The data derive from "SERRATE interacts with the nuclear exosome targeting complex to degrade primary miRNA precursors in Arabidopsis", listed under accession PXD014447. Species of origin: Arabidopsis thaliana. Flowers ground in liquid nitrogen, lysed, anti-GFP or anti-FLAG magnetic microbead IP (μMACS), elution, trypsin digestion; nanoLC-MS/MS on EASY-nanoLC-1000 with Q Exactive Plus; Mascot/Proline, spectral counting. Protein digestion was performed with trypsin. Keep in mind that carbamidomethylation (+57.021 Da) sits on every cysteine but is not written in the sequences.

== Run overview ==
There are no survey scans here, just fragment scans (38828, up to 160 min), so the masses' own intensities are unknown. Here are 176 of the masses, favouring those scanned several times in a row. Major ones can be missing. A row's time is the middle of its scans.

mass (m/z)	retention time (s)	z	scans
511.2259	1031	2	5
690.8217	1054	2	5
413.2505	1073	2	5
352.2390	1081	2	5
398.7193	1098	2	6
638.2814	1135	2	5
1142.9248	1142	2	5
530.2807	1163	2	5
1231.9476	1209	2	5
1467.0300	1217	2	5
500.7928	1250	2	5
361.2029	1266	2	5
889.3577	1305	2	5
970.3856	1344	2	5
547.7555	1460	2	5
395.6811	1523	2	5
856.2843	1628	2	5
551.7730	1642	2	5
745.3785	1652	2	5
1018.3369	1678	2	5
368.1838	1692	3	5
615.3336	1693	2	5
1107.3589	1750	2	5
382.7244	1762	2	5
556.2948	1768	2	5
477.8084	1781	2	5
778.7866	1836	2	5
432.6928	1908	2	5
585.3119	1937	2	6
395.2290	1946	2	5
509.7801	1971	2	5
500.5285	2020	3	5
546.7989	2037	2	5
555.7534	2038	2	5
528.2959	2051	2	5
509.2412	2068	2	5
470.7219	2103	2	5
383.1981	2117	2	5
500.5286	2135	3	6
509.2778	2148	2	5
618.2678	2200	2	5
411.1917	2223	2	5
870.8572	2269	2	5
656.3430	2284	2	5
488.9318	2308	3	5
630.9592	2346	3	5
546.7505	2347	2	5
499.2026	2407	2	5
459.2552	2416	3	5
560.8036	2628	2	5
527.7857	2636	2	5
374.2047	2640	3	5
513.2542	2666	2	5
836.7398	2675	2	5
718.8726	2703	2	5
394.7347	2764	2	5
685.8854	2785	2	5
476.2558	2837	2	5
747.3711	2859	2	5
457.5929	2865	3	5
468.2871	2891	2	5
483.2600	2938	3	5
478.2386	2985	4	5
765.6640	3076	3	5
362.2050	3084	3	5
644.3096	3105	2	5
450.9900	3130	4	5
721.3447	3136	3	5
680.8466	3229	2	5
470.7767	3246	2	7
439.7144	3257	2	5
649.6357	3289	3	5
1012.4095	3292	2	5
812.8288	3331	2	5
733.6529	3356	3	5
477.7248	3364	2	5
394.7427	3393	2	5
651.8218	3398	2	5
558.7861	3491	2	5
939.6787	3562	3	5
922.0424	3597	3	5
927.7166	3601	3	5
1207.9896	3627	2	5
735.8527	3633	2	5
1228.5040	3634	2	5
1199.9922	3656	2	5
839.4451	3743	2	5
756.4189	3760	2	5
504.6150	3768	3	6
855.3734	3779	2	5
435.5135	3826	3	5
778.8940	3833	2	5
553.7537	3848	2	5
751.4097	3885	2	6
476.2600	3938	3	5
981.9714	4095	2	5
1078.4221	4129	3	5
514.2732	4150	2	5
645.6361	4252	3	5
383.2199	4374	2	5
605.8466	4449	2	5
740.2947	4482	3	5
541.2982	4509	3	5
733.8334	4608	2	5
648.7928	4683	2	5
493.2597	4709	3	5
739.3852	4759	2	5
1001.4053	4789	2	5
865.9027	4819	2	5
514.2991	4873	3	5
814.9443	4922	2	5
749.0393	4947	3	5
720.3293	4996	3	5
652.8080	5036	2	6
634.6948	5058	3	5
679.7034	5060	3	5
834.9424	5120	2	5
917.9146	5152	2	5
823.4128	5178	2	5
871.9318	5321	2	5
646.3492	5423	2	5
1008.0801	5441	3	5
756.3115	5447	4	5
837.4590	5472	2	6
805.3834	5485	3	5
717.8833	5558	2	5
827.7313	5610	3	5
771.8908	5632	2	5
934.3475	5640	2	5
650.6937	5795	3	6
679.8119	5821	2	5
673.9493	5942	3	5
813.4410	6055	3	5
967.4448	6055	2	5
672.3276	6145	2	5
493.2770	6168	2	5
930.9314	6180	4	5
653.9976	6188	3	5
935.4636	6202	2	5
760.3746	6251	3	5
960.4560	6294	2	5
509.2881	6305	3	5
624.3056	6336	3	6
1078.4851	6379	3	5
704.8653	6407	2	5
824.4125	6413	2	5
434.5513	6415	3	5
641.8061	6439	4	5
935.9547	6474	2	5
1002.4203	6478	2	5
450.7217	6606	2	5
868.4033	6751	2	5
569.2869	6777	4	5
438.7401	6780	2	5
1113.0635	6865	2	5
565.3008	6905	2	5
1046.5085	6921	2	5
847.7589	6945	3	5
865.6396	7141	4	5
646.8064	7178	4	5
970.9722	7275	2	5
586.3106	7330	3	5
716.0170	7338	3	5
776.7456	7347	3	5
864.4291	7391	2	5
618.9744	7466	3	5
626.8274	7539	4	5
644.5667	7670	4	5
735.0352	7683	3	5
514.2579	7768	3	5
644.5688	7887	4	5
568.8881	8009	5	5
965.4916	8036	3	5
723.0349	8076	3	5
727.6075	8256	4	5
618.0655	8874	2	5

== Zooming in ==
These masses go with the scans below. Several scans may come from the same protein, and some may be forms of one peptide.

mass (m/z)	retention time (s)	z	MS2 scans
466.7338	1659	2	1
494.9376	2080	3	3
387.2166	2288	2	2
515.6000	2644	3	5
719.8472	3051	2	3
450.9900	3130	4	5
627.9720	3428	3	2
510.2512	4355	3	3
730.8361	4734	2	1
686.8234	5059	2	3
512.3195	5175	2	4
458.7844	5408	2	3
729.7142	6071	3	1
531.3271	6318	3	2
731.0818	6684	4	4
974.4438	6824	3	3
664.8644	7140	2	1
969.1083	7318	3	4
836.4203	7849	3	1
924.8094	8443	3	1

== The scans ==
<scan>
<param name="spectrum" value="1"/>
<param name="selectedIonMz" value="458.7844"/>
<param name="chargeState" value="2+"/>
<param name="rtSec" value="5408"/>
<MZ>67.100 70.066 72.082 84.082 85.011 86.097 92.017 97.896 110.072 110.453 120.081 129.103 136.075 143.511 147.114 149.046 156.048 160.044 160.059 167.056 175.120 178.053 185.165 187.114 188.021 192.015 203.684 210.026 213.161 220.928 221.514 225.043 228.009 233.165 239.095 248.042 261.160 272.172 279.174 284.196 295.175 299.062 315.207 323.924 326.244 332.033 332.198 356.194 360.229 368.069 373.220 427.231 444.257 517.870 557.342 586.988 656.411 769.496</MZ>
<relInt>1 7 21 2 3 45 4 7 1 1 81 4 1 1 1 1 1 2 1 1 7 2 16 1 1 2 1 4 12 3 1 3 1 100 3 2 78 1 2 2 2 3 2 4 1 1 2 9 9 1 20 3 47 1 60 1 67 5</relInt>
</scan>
Possible sequences:
1. FLVLAPTR, probability 0.99
From: DEAD-box ATP-dependent RNA helicase 3, chloroplastic (RH3, Q8L7S8)
Peak assignments: {"70.066": "Imm-P", "72.082": "Imm-V", "86.097": "Imm-L/I", "120.081": "Imm-F", "175.120": "y1", "185.165": "internal LV-28", "213.161": "internal LV", "233.165": "a2", "261.160": "b2", "279.174": "y5^2", "284.196": "internal VLA", "326.244": "internal LVL", "356.194": "y3-17", "360.229": "b3", "373.220": "y3", "427.231": "y4-17", "444.257": "y4", "557.342": "y5", "656.411": "y6", "769.496": "y7"}

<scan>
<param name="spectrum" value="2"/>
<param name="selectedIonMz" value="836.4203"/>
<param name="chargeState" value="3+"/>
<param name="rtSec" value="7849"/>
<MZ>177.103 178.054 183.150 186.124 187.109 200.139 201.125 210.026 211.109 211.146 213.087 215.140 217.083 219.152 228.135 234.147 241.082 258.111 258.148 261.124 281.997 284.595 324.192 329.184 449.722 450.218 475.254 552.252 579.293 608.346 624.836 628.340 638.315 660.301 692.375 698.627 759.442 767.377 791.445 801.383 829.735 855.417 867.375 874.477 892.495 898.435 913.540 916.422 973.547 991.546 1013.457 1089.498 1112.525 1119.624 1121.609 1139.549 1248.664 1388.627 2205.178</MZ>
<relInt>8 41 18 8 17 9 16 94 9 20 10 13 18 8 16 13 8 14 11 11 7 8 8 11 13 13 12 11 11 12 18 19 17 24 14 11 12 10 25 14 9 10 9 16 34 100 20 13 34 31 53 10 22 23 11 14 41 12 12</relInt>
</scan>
Possible sequences:
1. SAVSPHIVTVQEFVDPYYQEAK, probability 0.98
From: hypothetical protein (AT9943_LOCUS17204, A0A7G2F590)
Peak assignments: {"187.109": "internal VS", "200.139": "y2-18", "201.125": "y2-17", "213.087": "internal DP", "228.135": "internal VQ", "258.111": "internal QE", "258.148": "b3", "261.124": "internal PY", "329.184": "y3-18", "449.722": "y7^2", "475.254": "y4", "552.252": "internal PYYQ", "579.293": "b6", "624.836": "b12^2", "638.315": "y5", "692.375": "b7", "791.445": "b8", "801.383": "y6", "874.477": "b9-18", "892.495": "b9", "898.435": "y7", "973.547": "b10-18", "991.546": "b10", "1013.457": "y8", "1112.525": "y9", "1119.624": "b11", "1248.664": "b12", "1388.627": "y11"}

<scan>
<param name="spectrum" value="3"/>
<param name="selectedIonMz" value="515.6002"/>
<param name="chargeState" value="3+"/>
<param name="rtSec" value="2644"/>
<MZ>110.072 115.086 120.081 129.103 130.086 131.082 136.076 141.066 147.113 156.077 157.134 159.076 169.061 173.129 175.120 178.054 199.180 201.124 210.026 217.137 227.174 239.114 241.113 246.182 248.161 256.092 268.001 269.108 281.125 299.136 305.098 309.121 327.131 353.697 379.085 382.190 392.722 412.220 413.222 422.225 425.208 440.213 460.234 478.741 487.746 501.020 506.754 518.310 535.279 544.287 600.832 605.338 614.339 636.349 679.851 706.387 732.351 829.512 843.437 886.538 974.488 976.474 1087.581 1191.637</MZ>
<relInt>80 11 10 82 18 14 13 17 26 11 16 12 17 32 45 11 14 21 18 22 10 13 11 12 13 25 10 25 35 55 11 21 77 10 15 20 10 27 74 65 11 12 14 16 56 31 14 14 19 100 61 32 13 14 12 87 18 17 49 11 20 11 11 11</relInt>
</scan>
Possible sequences:
1. EGSAILMHTSSQKR, probability 0.99
From: DEAD-box ATP-dependent RNA helicase 3, chloroplastic (RH3, Q8L7S8)
Peak assignments: {"110.072": "Imm-H", "159.076": "a2", "169.061": "b2-18", "175.120": "y1", "199.180": "internal IL-28", "227.174": "internal IL", "239.114": "internal HT", "241.113": "internal MH-28", "256.092": "b3-18", "269.108": "internal MH", "327.131": "b4-18", "353.697": "y6^2", "382.190": "internal LMH", "413.222": "y7-18^2", "422.225": "y7^2", "440.213": "b5-18", "478.741": "y8-18^2", "487.746": "y8^2", "518.310": "y4", "535.279": "y9-18^2", "544.287": "y9^2", "600.832": "y10^2", "605.338": "y5", "636.349": "y11^2", "706.387": "y6", "843.437": "y7", "974.488": "y8", "1087.581": "y9"}

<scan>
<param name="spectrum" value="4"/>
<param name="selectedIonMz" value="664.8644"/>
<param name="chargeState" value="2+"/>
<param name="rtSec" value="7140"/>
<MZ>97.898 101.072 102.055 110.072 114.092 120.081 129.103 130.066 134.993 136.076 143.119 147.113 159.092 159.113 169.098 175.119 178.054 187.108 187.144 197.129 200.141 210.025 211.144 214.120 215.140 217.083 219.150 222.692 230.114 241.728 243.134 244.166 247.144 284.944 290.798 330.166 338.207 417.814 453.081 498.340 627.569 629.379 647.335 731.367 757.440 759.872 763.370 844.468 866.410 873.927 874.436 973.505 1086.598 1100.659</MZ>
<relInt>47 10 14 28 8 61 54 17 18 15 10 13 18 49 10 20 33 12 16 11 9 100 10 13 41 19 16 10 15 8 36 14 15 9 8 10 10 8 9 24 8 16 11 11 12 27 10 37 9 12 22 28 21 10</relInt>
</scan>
Possible sequences:
1. ELLESQMPLLR, probability 0.99
From: E3 UFM1-protein ligase 1 homolog (At3g46220, Q9LX73)
Peak assignments: {"101.072": "Imm-Q", "102.055": "a1", "175.119": "y1", "215.140": "a2", "243.134": "b2", "330.166": "internal LES", "338.207": "b3-18", "498.340": "y4", "629.379": "y5", "757.440": "y6", "844.468": "y7", "973.505": "y8", "1086.598": "y9"}

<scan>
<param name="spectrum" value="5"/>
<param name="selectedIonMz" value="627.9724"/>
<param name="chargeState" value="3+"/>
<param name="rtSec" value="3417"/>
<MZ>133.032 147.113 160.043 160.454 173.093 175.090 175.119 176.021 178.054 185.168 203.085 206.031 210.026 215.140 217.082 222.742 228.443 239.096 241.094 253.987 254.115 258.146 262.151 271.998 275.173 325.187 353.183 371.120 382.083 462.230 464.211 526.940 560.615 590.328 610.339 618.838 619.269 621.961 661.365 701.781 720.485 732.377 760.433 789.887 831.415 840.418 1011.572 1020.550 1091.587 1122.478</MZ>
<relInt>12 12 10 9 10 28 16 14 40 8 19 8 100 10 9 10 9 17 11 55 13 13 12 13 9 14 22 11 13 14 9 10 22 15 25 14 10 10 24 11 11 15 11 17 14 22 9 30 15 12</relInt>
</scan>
Possible sequences:
1. AMTDEDKAPYVAKAESR, probability 0.99
From: High mobility group B protein 4 (HMGB4, Q42344)
Peak assignments: {"175.090": "a2", "175.119": "y1", "203.085": "b2", "262.151": "y2", "462.230": "y4", "560.615": "y15^3", "590.328": "y5", "610.339": "y11^2", "661.365": "y6", "732.377": "y13^2", "760.433": "y7", "789.887": "y14^2", "831.415": "y15-18^2", "840.418": "y15^2", "1020.550": "y9", "1091.587": "y10", "1122.478": "b10"}

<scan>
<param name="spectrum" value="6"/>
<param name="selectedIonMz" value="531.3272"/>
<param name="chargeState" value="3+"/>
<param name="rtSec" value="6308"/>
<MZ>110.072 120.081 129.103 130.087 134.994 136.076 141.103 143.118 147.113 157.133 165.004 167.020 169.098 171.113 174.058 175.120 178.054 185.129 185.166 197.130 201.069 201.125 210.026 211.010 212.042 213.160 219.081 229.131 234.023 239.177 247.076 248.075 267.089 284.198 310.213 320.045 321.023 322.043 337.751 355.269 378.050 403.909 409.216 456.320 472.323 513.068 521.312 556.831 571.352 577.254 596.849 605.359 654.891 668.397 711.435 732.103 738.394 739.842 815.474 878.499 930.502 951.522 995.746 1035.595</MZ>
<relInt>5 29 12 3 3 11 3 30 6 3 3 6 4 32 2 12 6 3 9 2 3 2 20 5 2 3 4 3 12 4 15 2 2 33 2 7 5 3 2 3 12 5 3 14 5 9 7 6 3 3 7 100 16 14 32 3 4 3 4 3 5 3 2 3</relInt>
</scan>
Possible sequences:
1. AVLVPALQGRDIIAR, probability 0.99
From: DEAD-box ATP-dependent RNA helicase 3, chloroplastic (RH3, Q8L7S8)
Peak assignments: {"141.103": "internal PA-28", "143.118": "a2", "157.133": "internal AL-28", "169.098": "internal PA", "171.113": "b2", "175.120": "y1", "185.129": "internal AL", "185.166": "internal VL-28", "197.130": "internal VP", "213.160": "internal VL", "229.131": "y2-17", "284.198": "b3", "310.213": "internal LVP", "472.323": "y4", "521.312": "y9^2", "556.831": "y10^2", "596.849": "y11-17^2", "605.359": "y11^2", "654.891": "y12^2", "711.435": "y13^2"}

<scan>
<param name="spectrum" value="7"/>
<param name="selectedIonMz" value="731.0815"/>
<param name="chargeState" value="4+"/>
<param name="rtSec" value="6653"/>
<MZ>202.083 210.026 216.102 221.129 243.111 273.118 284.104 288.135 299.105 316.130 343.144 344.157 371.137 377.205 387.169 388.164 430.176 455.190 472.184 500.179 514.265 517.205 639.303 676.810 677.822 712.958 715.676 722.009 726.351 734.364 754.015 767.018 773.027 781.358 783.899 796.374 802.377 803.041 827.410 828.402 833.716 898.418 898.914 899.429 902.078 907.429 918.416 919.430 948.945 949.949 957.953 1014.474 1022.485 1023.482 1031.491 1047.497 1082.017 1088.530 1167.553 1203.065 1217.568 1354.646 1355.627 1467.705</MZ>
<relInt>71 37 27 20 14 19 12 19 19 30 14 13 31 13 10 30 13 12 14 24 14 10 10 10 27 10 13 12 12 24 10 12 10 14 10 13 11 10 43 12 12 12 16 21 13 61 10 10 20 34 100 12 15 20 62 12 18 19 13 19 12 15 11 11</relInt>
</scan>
Possible sequences:
1. SNWEAGNTFTCSVLHEGLHNH[Oxidation]HTEK, probability 0.65
Peak assignments: {"202.083": "b2", "243.111": "internal AGN", "288.135": "internal WE-28", "316.130": "internal WE", "344.157": "internal AGNT", "371.137": "b3-17", "377.205": "y3", "387.169": "internal WEA", "388.164": "b3", "430.176": "internal NWE", "500.179": "b4-17", "514.265": "y4", "517.205": "b4", "677.822": "y11^2", "734.364": "y12^2", "781.358": "y6", "783.899": "y13^2", "802.377": "y21^3", "827.410": "y14^2", "898.418": "y15-18^2", "898.914": "y15-17^2", "907.429": "y15^2", "918.416": "y7", "948.945": "y16-18^2", "957.953": "y16^2", "1014.474": "y8-17", "1022.485": "y17-18^2", "1031.491": "y8", "1082.017": "y18^2", "1088.530": "y9", "1167.553": "y20^2", "1203.065": "y21^2", "1217.568": "y10", "1354.646": "y11", "1467.705": "y12"}

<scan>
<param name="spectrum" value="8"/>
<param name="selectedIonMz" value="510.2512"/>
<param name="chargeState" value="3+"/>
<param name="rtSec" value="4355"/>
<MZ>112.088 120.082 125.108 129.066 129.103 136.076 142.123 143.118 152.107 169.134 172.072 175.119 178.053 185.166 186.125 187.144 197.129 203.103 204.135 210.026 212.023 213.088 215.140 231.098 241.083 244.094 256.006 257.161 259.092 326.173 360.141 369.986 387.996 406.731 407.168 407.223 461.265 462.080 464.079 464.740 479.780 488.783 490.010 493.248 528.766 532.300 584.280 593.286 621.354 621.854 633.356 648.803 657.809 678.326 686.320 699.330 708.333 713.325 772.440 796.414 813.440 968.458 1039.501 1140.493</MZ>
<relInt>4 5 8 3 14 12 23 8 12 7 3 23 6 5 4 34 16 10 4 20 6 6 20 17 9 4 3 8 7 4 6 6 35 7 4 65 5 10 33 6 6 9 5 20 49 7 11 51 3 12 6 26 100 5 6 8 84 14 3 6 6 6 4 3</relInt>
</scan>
Possible sequences:
1. LTEEAGDYTAFRR, probability 0.99
From: DEAD-box ATP-dependent RNA helicase 3, chloroplastic (RH3, Q8L7S8)
Peak assignments: {"112.088": "Imm-R-17", "120.082": "Imm-F", "129.066": "internal AG", "136.076": "Imm-Y", "175.119": "y1", "187.144": "a2", "197.129": "b2-18", "203.103": "internal TE-28", "213.088": "internal TE-18", "215.140": "b2", "231.098": "internal TE", "241.083": "internal EE-18", "244.094": "internal AGD", "259.092": "internal EE", "326.173": "b3-18", "360.141": "internal TEE", "407.223": "y6^2", "461.265": "y3-17", "464.740": "y7^2", "493.248": "y8^2", "528.766": "y9^2", "532.300": "y4-17", "584.280": "y10-18^2", "593.286": "y10^2", "648.803": "y11-18^2", "657.809": "y11^2", "699.330": "y12-18^2", "708.333": "y12^2", "796.414": "y6-17", "813.440": "y6", "968.458": "y8-17", "1039.501": "y9-17"}

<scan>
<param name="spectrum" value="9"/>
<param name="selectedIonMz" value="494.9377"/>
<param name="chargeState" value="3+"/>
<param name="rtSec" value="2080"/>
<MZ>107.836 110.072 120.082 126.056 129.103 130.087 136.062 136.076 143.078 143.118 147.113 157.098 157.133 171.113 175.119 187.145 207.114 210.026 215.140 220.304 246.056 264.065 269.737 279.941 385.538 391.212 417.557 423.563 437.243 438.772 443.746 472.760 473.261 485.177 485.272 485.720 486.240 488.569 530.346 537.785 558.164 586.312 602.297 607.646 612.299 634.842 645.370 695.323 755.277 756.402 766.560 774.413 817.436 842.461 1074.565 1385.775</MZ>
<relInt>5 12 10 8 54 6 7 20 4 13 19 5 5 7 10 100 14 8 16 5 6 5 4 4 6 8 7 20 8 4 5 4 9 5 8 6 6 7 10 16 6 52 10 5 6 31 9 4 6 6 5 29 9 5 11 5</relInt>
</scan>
Possible sequences: unidentified

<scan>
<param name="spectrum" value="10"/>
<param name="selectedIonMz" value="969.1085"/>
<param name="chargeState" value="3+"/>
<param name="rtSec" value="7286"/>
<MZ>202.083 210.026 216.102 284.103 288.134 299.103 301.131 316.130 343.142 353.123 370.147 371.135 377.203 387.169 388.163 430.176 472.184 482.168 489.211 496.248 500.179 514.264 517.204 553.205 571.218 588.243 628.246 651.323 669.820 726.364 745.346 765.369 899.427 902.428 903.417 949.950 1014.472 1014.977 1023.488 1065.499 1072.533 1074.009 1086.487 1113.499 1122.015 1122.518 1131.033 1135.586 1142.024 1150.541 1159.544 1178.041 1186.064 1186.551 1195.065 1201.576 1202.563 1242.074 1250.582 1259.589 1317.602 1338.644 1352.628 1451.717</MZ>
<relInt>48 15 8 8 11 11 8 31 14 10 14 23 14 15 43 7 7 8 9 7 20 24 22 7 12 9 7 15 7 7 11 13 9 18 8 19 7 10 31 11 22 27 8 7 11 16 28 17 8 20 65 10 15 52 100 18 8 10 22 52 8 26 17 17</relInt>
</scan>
Possible sequences:
1. SNWEAGNTFTCSVLHEGLHNHHTEK, probability 0.99
Peak assignments: {"202.083": "b2", "288.134": "internal WE-28", "301.131": "internal NW", "316.130": "internal WE", "370.147": "b3-18", "371.135": "b3-17", "377.203": "y3", "387.169": "internal WEA", "388.163": "b3", "430.176": "internal NWE", "489.211": "a4", "496.248": "y4-18", "500.179": "b4-17", "514.264": "y4", "517.204": "b4", "571.218": "b5-17", "588.243": "b5", "628.246": "b6-17", "651.323": "y5", "669.820": "y11^2", "726.364": "y12^2", "765.369": "y6", "899.427": "y15^2", "902.428": "y7", "949.950": "y16^2", "1014.472": "y17-18^2", "1014.977": "y17-17^2", "1023.488": "y17^2", "1065.499": "y18-17^2", "1072.533": "y9", "1074.009": "y18^2", "1122.015": "y19-18^2", "1122.518": "y19-17^2", "1131.033": "y19^2", "1150.541": "y20-18^2", "1159.544": "y20^2", "1186.064": "y21-18^2", "1186.551": "y21-17^2", "1195.065": "y21^2", "1201.576": "y10", "1250.582": "y22-18^2", "1259.589": "y22^2", "1338.644": "y11", "1352.628": "y23^2", "1451.717": "y12"}

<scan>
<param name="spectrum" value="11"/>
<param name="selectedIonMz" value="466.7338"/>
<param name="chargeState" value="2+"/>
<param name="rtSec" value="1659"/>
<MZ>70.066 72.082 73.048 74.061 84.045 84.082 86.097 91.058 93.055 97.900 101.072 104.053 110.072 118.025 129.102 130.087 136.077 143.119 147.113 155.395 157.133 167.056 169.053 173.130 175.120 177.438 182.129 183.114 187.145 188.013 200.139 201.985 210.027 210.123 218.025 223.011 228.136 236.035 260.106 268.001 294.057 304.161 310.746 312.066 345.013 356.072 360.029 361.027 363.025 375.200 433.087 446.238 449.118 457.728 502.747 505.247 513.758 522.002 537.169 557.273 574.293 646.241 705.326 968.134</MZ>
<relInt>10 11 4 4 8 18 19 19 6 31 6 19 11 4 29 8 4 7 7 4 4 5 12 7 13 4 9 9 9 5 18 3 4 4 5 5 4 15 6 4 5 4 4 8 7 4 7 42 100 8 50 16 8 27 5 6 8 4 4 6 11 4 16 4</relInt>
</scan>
Possible sequences:
1. QVMQAAER, probability 0.99
From: Coatomer subunit alpha-2 (At2g21390, Q9SJT9)
Peak assignments: {"72.082": "Imm-V", "84.045": "Imm-E-18", "101.072": "a1", "104.053": "Imm-M", "175.120": "y1", "200.139": "a2", "210.123": "b2-18", "228.136": "b2", "304.161": "y2", "375.200": "y3", "446.238": "y4", "457.728": "p-18^2", "557.273": "y5-17", "574.293": "y5", "705.326": "y6"}

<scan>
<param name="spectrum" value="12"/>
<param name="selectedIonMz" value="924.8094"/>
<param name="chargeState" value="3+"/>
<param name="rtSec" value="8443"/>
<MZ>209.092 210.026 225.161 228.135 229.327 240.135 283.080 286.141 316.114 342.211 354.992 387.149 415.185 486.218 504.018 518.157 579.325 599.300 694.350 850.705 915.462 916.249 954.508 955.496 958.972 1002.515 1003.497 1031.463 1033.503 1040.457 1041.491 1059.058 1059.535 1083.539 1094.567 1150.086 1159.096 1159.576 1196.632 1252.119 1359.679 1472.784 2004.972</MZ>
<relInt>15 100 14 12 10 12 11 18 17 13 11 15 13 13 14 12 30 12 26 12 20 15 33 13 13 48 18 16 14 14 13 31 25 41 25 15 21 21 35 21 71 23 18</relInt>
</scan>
Possible sequences:
1. AVVGEEALSSEDLLYLEFLDKFER, probability 0.90
From: V-type proton ATPase subunit B2 (VHA-B2, Q9SZN1) (or a close relative)
Peak assignments: {"286.141": "internal VGE", "316.114": "internal GEE", "387.149": "internal GEEA", "415.185": "internal VGEE", "579.325": "y4", "694.350": "y5", "915.462": "y14^2", "954.508": "y7", "958.972": "y15^2", "1002.515": "y16^2", "1059.058": "y17^2", "1083.539": "y8", "1094.567": "y18^2", "1150.086": "y19-18^2", "1159.096": "y19^2", "1196.632": "y9", "1252.119": "y21^2", "1359.679": "y10", "1472.784": "y11"}

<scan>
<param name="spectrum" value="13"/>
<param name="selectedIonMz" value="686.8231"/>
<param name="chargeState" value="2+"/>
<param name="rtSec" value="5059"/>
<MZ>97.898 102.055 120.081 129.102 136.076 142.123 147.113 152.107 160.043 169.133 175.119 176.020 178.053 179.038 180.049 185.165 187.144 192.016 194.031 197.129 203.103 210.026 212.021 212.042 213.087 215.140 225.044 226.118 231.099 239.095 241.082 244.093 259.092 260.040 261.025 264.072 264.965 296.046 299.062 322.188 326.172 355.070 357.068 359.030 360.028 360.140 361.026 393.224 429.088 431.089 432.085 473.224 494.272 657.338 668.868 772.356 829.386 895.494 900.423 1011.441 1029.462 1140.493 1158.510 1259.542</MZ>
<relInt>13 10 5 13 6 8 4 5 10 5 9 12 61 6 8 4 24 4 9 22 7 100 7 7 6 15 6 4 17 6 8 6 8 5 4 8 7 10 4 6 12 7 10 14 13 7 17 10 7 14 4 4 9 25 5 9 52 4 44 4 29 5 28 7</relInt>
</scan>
Compared with scan 8, the neutral mass is about 156.10 Da lighter. The peaks in common include scan 8's b2 and y1. Moved by the same mass: that scan's y6 to 657.338 (y5 here).
Possible sequences:
1. LTEEAGDYTAFR, probability 0.99
From: DEAD-box ATP-dependent RNA helicase 3, chloroplastic (RH3, Q8L7S8)
Peak assignments: {"102.055": "Imm-E", "120.081": "Imm-F", "136.076": "Imm-Y", "175.119": "y1", "187.144": "a2", "197.129": "b2-18", "215.140": "b2", "244.093": "internal AGD", "322.188": "y2", "326.172": "b3-18", "360.140": "internal TEE", "393.224": "y3", "473.224": "b4", "494.272": "y4", "657.338": "y5", "772.356": "y6", "829.386": "y7", "900.423": "y8", "1011.441": "y9-18", "1029.462": "y9", "1140.493": "y10-18", "1158.510": "y10", "1259.542": "y11"}

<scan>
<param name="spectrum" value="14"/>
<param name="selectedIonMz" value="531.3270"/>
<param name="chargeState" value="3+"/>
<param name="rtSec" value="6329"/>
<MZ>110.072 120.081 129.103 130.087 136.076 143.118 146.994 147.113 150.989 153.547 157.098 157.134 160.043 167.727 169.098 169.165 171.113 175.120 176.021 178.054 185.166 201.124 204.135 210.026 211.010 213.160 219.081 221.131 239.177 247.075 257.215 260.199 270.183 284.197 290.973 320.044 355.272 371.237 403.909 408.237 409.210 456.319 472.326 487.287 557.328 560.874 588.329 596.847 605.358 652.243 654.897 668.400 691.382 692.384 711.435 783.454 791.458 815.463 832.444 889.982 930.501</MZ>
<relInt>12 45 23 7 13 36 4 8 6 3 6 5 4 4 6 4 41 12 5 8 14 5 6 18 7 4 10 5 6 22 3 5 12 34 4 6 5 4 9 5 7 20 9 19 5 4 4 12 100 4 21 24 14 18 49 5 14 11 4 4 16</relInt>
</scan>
Same precursor as scan 6 and at about the same time. Shared peaks include scan 6's b2, b3, y1, y4, y11^2, y12^2 and y13^2.
Possible sequences:
1. AVLVPALQGRDIIAR, probability 0.90
From: DEAD-box ATP-dependent RNA helicase 3, chloroplastic (RH3, Q8L7S8)
Peak assignments: {"143.118": "a2", "171.113": "b2", "175.120": "y1", "284.197": "b3", "472.326": "y4", "596.847": "y11-17^2", "605.358": "y11^2", "654.897": "y12^2", "711.435": "y13^2", "783.454": "y7-17"}

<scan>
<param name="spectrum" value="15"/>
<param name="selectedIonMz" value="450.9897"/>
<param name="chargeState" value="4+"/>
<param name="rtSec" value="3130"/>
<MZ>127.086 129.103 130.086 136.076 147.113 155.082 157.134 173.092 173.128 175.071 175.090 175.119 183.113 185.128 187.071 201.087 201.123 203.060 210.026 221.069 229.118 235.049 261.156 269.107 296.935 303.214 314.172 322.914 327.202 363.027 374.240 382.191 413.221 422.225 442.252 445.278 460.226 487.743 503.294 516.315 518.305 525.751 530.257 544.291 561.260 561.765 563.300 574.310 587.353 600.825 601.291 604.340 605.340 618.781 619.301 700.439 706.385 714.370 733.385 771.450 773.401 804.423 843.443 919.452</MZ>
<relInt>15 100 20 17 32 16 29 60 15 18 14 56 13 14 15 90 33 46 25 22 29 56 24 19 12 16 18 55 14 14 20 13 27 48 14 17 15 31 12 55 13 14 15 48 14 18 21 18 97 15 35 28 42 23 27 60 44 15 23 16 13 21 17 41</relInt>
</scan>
Relative to scan 3, this peptide measures about 256.15 Da heavier. Recurring here: that scan's y4, y5, y6, y7, y7^2, y8^2, y9^2 and y10^2.
Possible sequences:
1. AGKEGSAILMHTSSQKR, probability 0.99
From: DEAD-box ATP-dependent RNA helicase 3, chloroplastic (RH3, Q8L7S8)
Peak assignments: {"175.119": "y1", "303.214": "y2", "382.191": "internal LMH", "413.221": "y7-18^2", "422.225": "y7^2", "487.743": "y8^2", "518.305": "y4", "530.257": "b6", "544.291": "y9^2", "600.825": "y10^2", "601.291": "b7", "605.340": "y5", "706.385": "y6", "843.443": "y7"}

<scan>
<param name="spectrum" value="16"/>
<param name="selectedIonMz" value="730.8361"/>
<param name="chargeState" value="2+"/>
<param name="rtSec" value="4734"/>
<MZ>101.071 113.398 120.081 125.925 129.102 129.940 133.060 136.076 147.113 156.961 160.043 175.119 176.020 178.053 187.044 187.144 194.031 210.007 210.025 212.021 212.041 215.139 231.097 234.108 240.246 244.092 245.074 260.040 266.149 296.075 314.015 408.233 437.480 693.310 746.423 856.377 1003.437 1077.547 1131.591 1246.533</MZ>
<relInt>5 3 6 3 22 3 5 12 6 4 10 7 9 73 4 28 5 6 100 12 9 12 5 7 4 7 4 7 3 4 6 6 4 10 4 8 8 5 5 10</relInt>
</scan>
Possible sequences:
1. TLDQFYSRDTTN, probability 0.99
From: V-type proton ATPase subunit B2 (VHA-B2, Q9SZN1)
Peak assignments: {"101.071": "Imm-Q", "120.081": "Imm-F", "133.060": "y1", "136.076": "Imm-Y", "187.144": "a2", "215.139": "b2", "234.108": "y2", "693.310": "y6", "856.377": "y7", "1003.437": "y8", "1246.533": "y10"}

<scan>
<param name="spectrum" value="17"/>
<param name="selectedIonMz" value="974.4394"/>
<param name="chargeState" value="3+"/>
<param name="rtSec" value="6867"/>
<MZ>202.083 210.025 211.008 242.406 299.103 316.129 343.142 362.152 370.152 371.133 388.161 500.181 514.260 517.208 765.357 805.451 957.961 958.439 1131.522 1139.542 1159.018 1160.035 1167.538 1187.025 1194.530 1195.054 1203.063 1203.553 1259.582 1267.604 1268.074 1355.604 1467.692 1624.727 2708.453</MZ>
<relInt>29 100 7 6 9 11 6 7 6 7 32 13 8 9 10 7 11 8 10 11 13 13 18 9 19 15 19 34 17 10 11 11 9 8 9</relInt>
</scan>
Possible sequences:
1. SNWEAGNTFTCSVLH[Oxidation]EGLHNHHTEK, probability 0.15
2. SNWEAGNTFTCSVLHEGLH[Oxidation]NHHTEK, probability 0.15
The doubt is over which residue is modified.
Peak assignments (top candidate): {"202.083": "b2", "370.152": "b3-18", "371.133": "b3-17", "388.161": "b3", "500.181": "b4-17", "514.260": "y4", "517.208": "b4", "765.357": "y6", "957.961": "y16^2", "1159.018": "y20-17^2", "1167.538": "y20^2", "1194.530": "y21-17^2", "1203.063": "y21^2", "1467.692": "y12"}

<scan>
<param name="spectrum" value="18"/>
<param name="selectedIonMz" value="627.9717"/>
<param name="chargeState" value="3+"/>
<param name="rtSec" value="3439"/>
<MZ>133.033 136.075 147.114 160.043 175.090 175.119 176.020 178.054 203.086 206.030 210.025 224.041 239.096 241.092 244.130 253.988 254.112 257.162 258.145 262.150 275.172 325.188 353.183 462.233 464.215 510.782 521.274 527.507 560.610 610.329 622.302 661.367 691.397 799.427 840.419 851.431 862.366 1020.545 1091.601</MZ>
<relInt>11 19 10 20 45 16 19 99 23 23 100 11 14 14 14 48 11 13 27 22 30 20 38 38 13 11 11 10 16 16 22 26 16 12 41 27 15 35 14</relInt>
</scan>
Same precursor as scan 5 and at about the same time. The peaks in common include that scan's b2, y1, y2, y4, y6, y9, y10 and y15^2.
Possible sequences:
1. AMTDEDKAPYVAKAESR, probability 0.90
From: High mobility group B protein 4 (HMGB4, Q42344)
Peak assignments: {"136.075": "Imm-Y", "175.090": "a2", "175.119": "y1", "203.086": "b2", "262.150": "y2", "462.233": "y4", "510.782": "y9^2", "622.302": "p-17^3", "661.367": "y6", "840.419": "y15^2", "862.366": "b8", "1020.545": "y9", "1091.601": "y10"}

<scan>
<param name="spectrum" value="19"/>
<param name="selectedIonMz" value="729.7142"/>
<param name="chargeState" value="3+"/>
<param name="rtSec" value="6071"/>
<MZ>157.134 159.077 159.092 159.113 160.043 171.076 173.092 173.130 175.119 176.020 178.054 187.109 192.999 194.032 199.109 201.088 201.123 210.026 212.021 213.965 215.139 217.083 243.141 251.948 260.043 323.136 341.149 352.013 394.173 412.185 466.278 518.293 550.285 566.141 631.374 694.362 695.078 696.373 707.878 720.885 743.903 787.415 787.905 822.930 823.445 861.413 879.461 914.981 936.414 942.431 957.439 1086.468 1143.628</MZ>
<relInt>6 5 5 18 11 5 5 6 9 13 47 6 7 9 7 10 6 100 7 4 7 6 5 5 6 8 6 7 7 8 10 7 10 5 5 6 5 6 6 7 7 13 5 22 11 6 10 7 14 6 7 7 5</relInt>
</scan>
Possible sequences:
1. EAASALASVEDQQQKLTLER, probability 0.99
From: SH3 domain-containing protein 2 (SH3P2, Q8VWF1)
Peak assignments: {"173.092": "a2", "175.119": "y1", "201.088": "b2", "341.149": "b4-18", "412.185": "b5-18", "518.293": "y4", "631.374": "y5", "694.362": "y11^2", "743.903": "y12^2", "787.415": "y13^2", "822.930": "y14^2", "879.461": "y15^2", "914.981": "y16^2", "1143.628": "y9"}

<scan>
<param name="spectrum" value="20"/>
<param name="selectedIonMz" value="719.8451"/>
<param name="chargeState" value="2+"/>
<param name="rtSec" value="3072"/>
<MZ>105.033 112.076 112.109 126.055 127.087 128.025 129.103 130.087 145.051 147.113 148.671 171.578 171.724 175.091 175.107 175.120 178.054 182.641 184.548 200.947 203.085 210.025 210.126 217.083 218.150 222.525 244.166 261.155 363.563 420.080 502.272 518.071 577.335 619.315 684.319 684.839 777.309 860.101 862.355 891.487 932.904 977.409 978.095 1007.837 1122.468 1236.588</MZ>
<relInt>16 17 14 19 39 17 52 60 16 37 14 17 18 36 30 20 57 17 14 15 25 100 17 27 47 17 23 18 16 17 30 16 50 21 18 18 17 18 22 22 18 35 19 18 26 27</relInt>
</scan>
Against scan 18, the neutral mass is about 443.22 Da lighter. Recurring here: scan 18's b2 and b8. Moved by the same mass: that scan's y6 to 218.150 (y2 here), y9 to 577.335 (y5 here).
Possible sequences:
1. AMTDEDKAPYVAK, probability 0.99
From: High mobility group B protein 4 (HMGB4, Q42344)
Peak assignments: {"129.103": "y1-18", "130.087": "y1-17", "147.113": "y1", "175.091": "a2", "203.085": "b2", "218.150": "y2", "577.335": "y5", "684.319": "y12^2", "862.355": "b8", "891.487": "y8", "1122.468": "b10", "1236.588": "y11"}

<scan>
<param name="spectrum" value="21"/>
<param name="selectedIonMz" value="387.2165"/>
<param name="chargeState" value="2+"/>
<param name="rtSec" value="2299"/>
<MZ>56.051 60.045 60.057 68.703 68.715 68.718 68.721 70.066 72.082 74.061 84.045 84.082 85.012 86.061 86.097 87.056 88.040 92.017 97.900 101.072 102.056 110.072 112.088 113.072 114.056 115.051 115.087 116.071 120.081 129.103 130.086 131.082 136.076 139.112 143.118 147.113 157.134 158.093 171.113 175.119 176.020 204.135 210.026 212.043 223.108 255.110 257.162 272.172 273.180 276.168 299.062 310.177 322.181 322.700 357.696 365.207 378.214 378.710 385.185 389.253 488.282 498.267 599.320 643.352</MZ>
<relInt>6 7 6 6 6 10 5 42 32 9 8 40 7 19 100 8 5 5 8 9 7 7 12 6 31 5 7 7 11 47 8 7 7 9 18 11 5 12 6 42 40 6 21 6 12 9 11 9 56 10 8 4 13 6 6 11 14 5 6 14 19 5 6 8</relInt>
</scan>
Possible sequences: unidentified

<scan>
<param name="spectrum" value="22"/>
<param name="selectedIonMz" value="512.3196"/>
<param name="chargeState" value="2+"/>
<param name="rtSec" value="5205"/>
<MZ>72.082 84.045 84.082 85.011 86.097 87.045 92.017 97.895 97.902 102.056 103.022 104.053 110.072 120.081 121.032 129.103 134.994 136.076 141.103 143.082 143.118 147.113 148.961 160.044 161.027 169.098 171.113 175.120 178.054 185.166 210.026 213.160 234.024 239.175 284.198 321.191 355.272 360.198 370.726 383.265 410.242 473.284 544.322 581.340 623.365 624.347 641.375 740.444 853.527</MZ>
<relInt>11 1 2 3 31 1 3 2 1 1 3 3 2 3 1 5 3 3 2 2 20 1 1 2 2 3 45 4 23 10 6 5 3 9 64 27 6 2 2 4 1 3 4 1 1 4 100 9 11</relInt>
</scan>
Relative to scan 14, the neutral mass is about 568.33 Da lighter. Shared peaks include scan 14's b2, b3 and y1. Moved by the same mass, divided by the ion's charge: that scan's y11^2 to 321.191 (y6^2 here), y12^2 to 370.726 (y7^2 here).
Possible sequences:
1. AVLVPALQGR, probability 0.99
From: DEAD-box ATP-dependent RNA helicase 3, chloroplastic (RH3, Q8L7S8)
Peak assignments: {"72.082": "Imm-V", "84.045": "Imm-Q-17", "86.097": "Imm-L/I", "141.103": "internal PA-28", "143.118": "a2", "169.098": "internal PA", "171.113": "b2", "175.120": "y1", "185.166": "internal VL-28", "213.160": "internal VL", "284.198": "b3", "321.191": "y6^2", "355.272": "a4", "360.198": "y3", "370.726": "y7^2", "383.265": "b4", "410.242": "internal PALQ", "473.284": "y4", "544.322": "y5", "624.347": "y6-17", "641.375": "y6", "740.444": "y7", "853.527": "y8"}

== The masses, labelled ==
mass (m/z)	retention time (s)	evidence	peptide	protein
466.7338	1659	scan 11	QVMQAAER	At2g21390
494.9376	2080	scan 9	unknown	-
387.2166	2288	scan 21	unknown	-
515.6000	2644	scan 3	EGSAILMHTSSQKR	RH3
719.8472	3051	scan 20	AMTDEDKAPYVAK	HMGB4
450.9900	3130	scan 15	AGKEGSAILMHTSSQKR	RH3
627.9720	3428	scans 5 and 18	AMTDEDKAPYVAKAESR	HMGB4
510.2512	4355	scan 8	LTEEAGDYTAFRR	RH3
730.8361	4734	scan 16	TLDQFYSRDTTN	VHA-B2
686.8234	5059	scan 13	LTEEAGDYTAFR	RH3
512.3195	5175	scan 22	AVLVPALQGR	RH3
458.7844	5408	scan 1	FLVLAPTR	RH3
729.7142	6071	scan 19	EAASALASVEDQQQKLTLER	SH3P2
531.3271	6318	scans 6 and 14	AVLVPALQGRDIIAR	RH3
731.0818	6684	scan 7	SNWEAGNTFTCSVLHEGLHNH[Oxidation]HTEK (uncertain)	-
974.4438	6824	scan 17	SNWEAGNTFTCSVLH[Oxidation]EGLHNHHTEK (only a guess)	-
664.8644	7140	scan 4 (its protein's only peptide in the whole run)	ELLESQMPLLR	At3g46220 (rests on one peptide)
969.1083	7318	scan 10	SNWEAGNTFTCSVLHEGLHNHHTEK	-
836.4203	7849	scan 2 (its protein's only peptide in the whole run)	SAVSPHIVTVQEFVDPYYQEAK	hypothetical protein (A0A7G2F590) (rests on one peptide)
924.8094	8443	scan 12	AVVGEEALSSEDLLYLEFLDKFER	VHA-B2 (or a close relative)

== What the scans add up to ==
- Scans 1, 3, 6, 8, 13, 14, 15 and 22: 7 peptides of DEAD-box ATP-dependent RNA helicase 3, chloroplastic (RH3, Q8L7S8). These scans cover residues 131-145, 164-176, 183-190 and 444-460 of its 748 residues.
- Scans 5, 18 and 20: 2 peptides of High mobility group B protein 4 (HMGB4, Q42344). These scans cover residues 76-92 of its 138 residues.
- Scans 12 and 16: 2 peptides of V-type proton ATPase subunit B2 (VHA-B2, Q9SZN1). These scans cover residues 414-437 and 476-487 of its 487 residues. 1 of the peptides could also come from a close relative.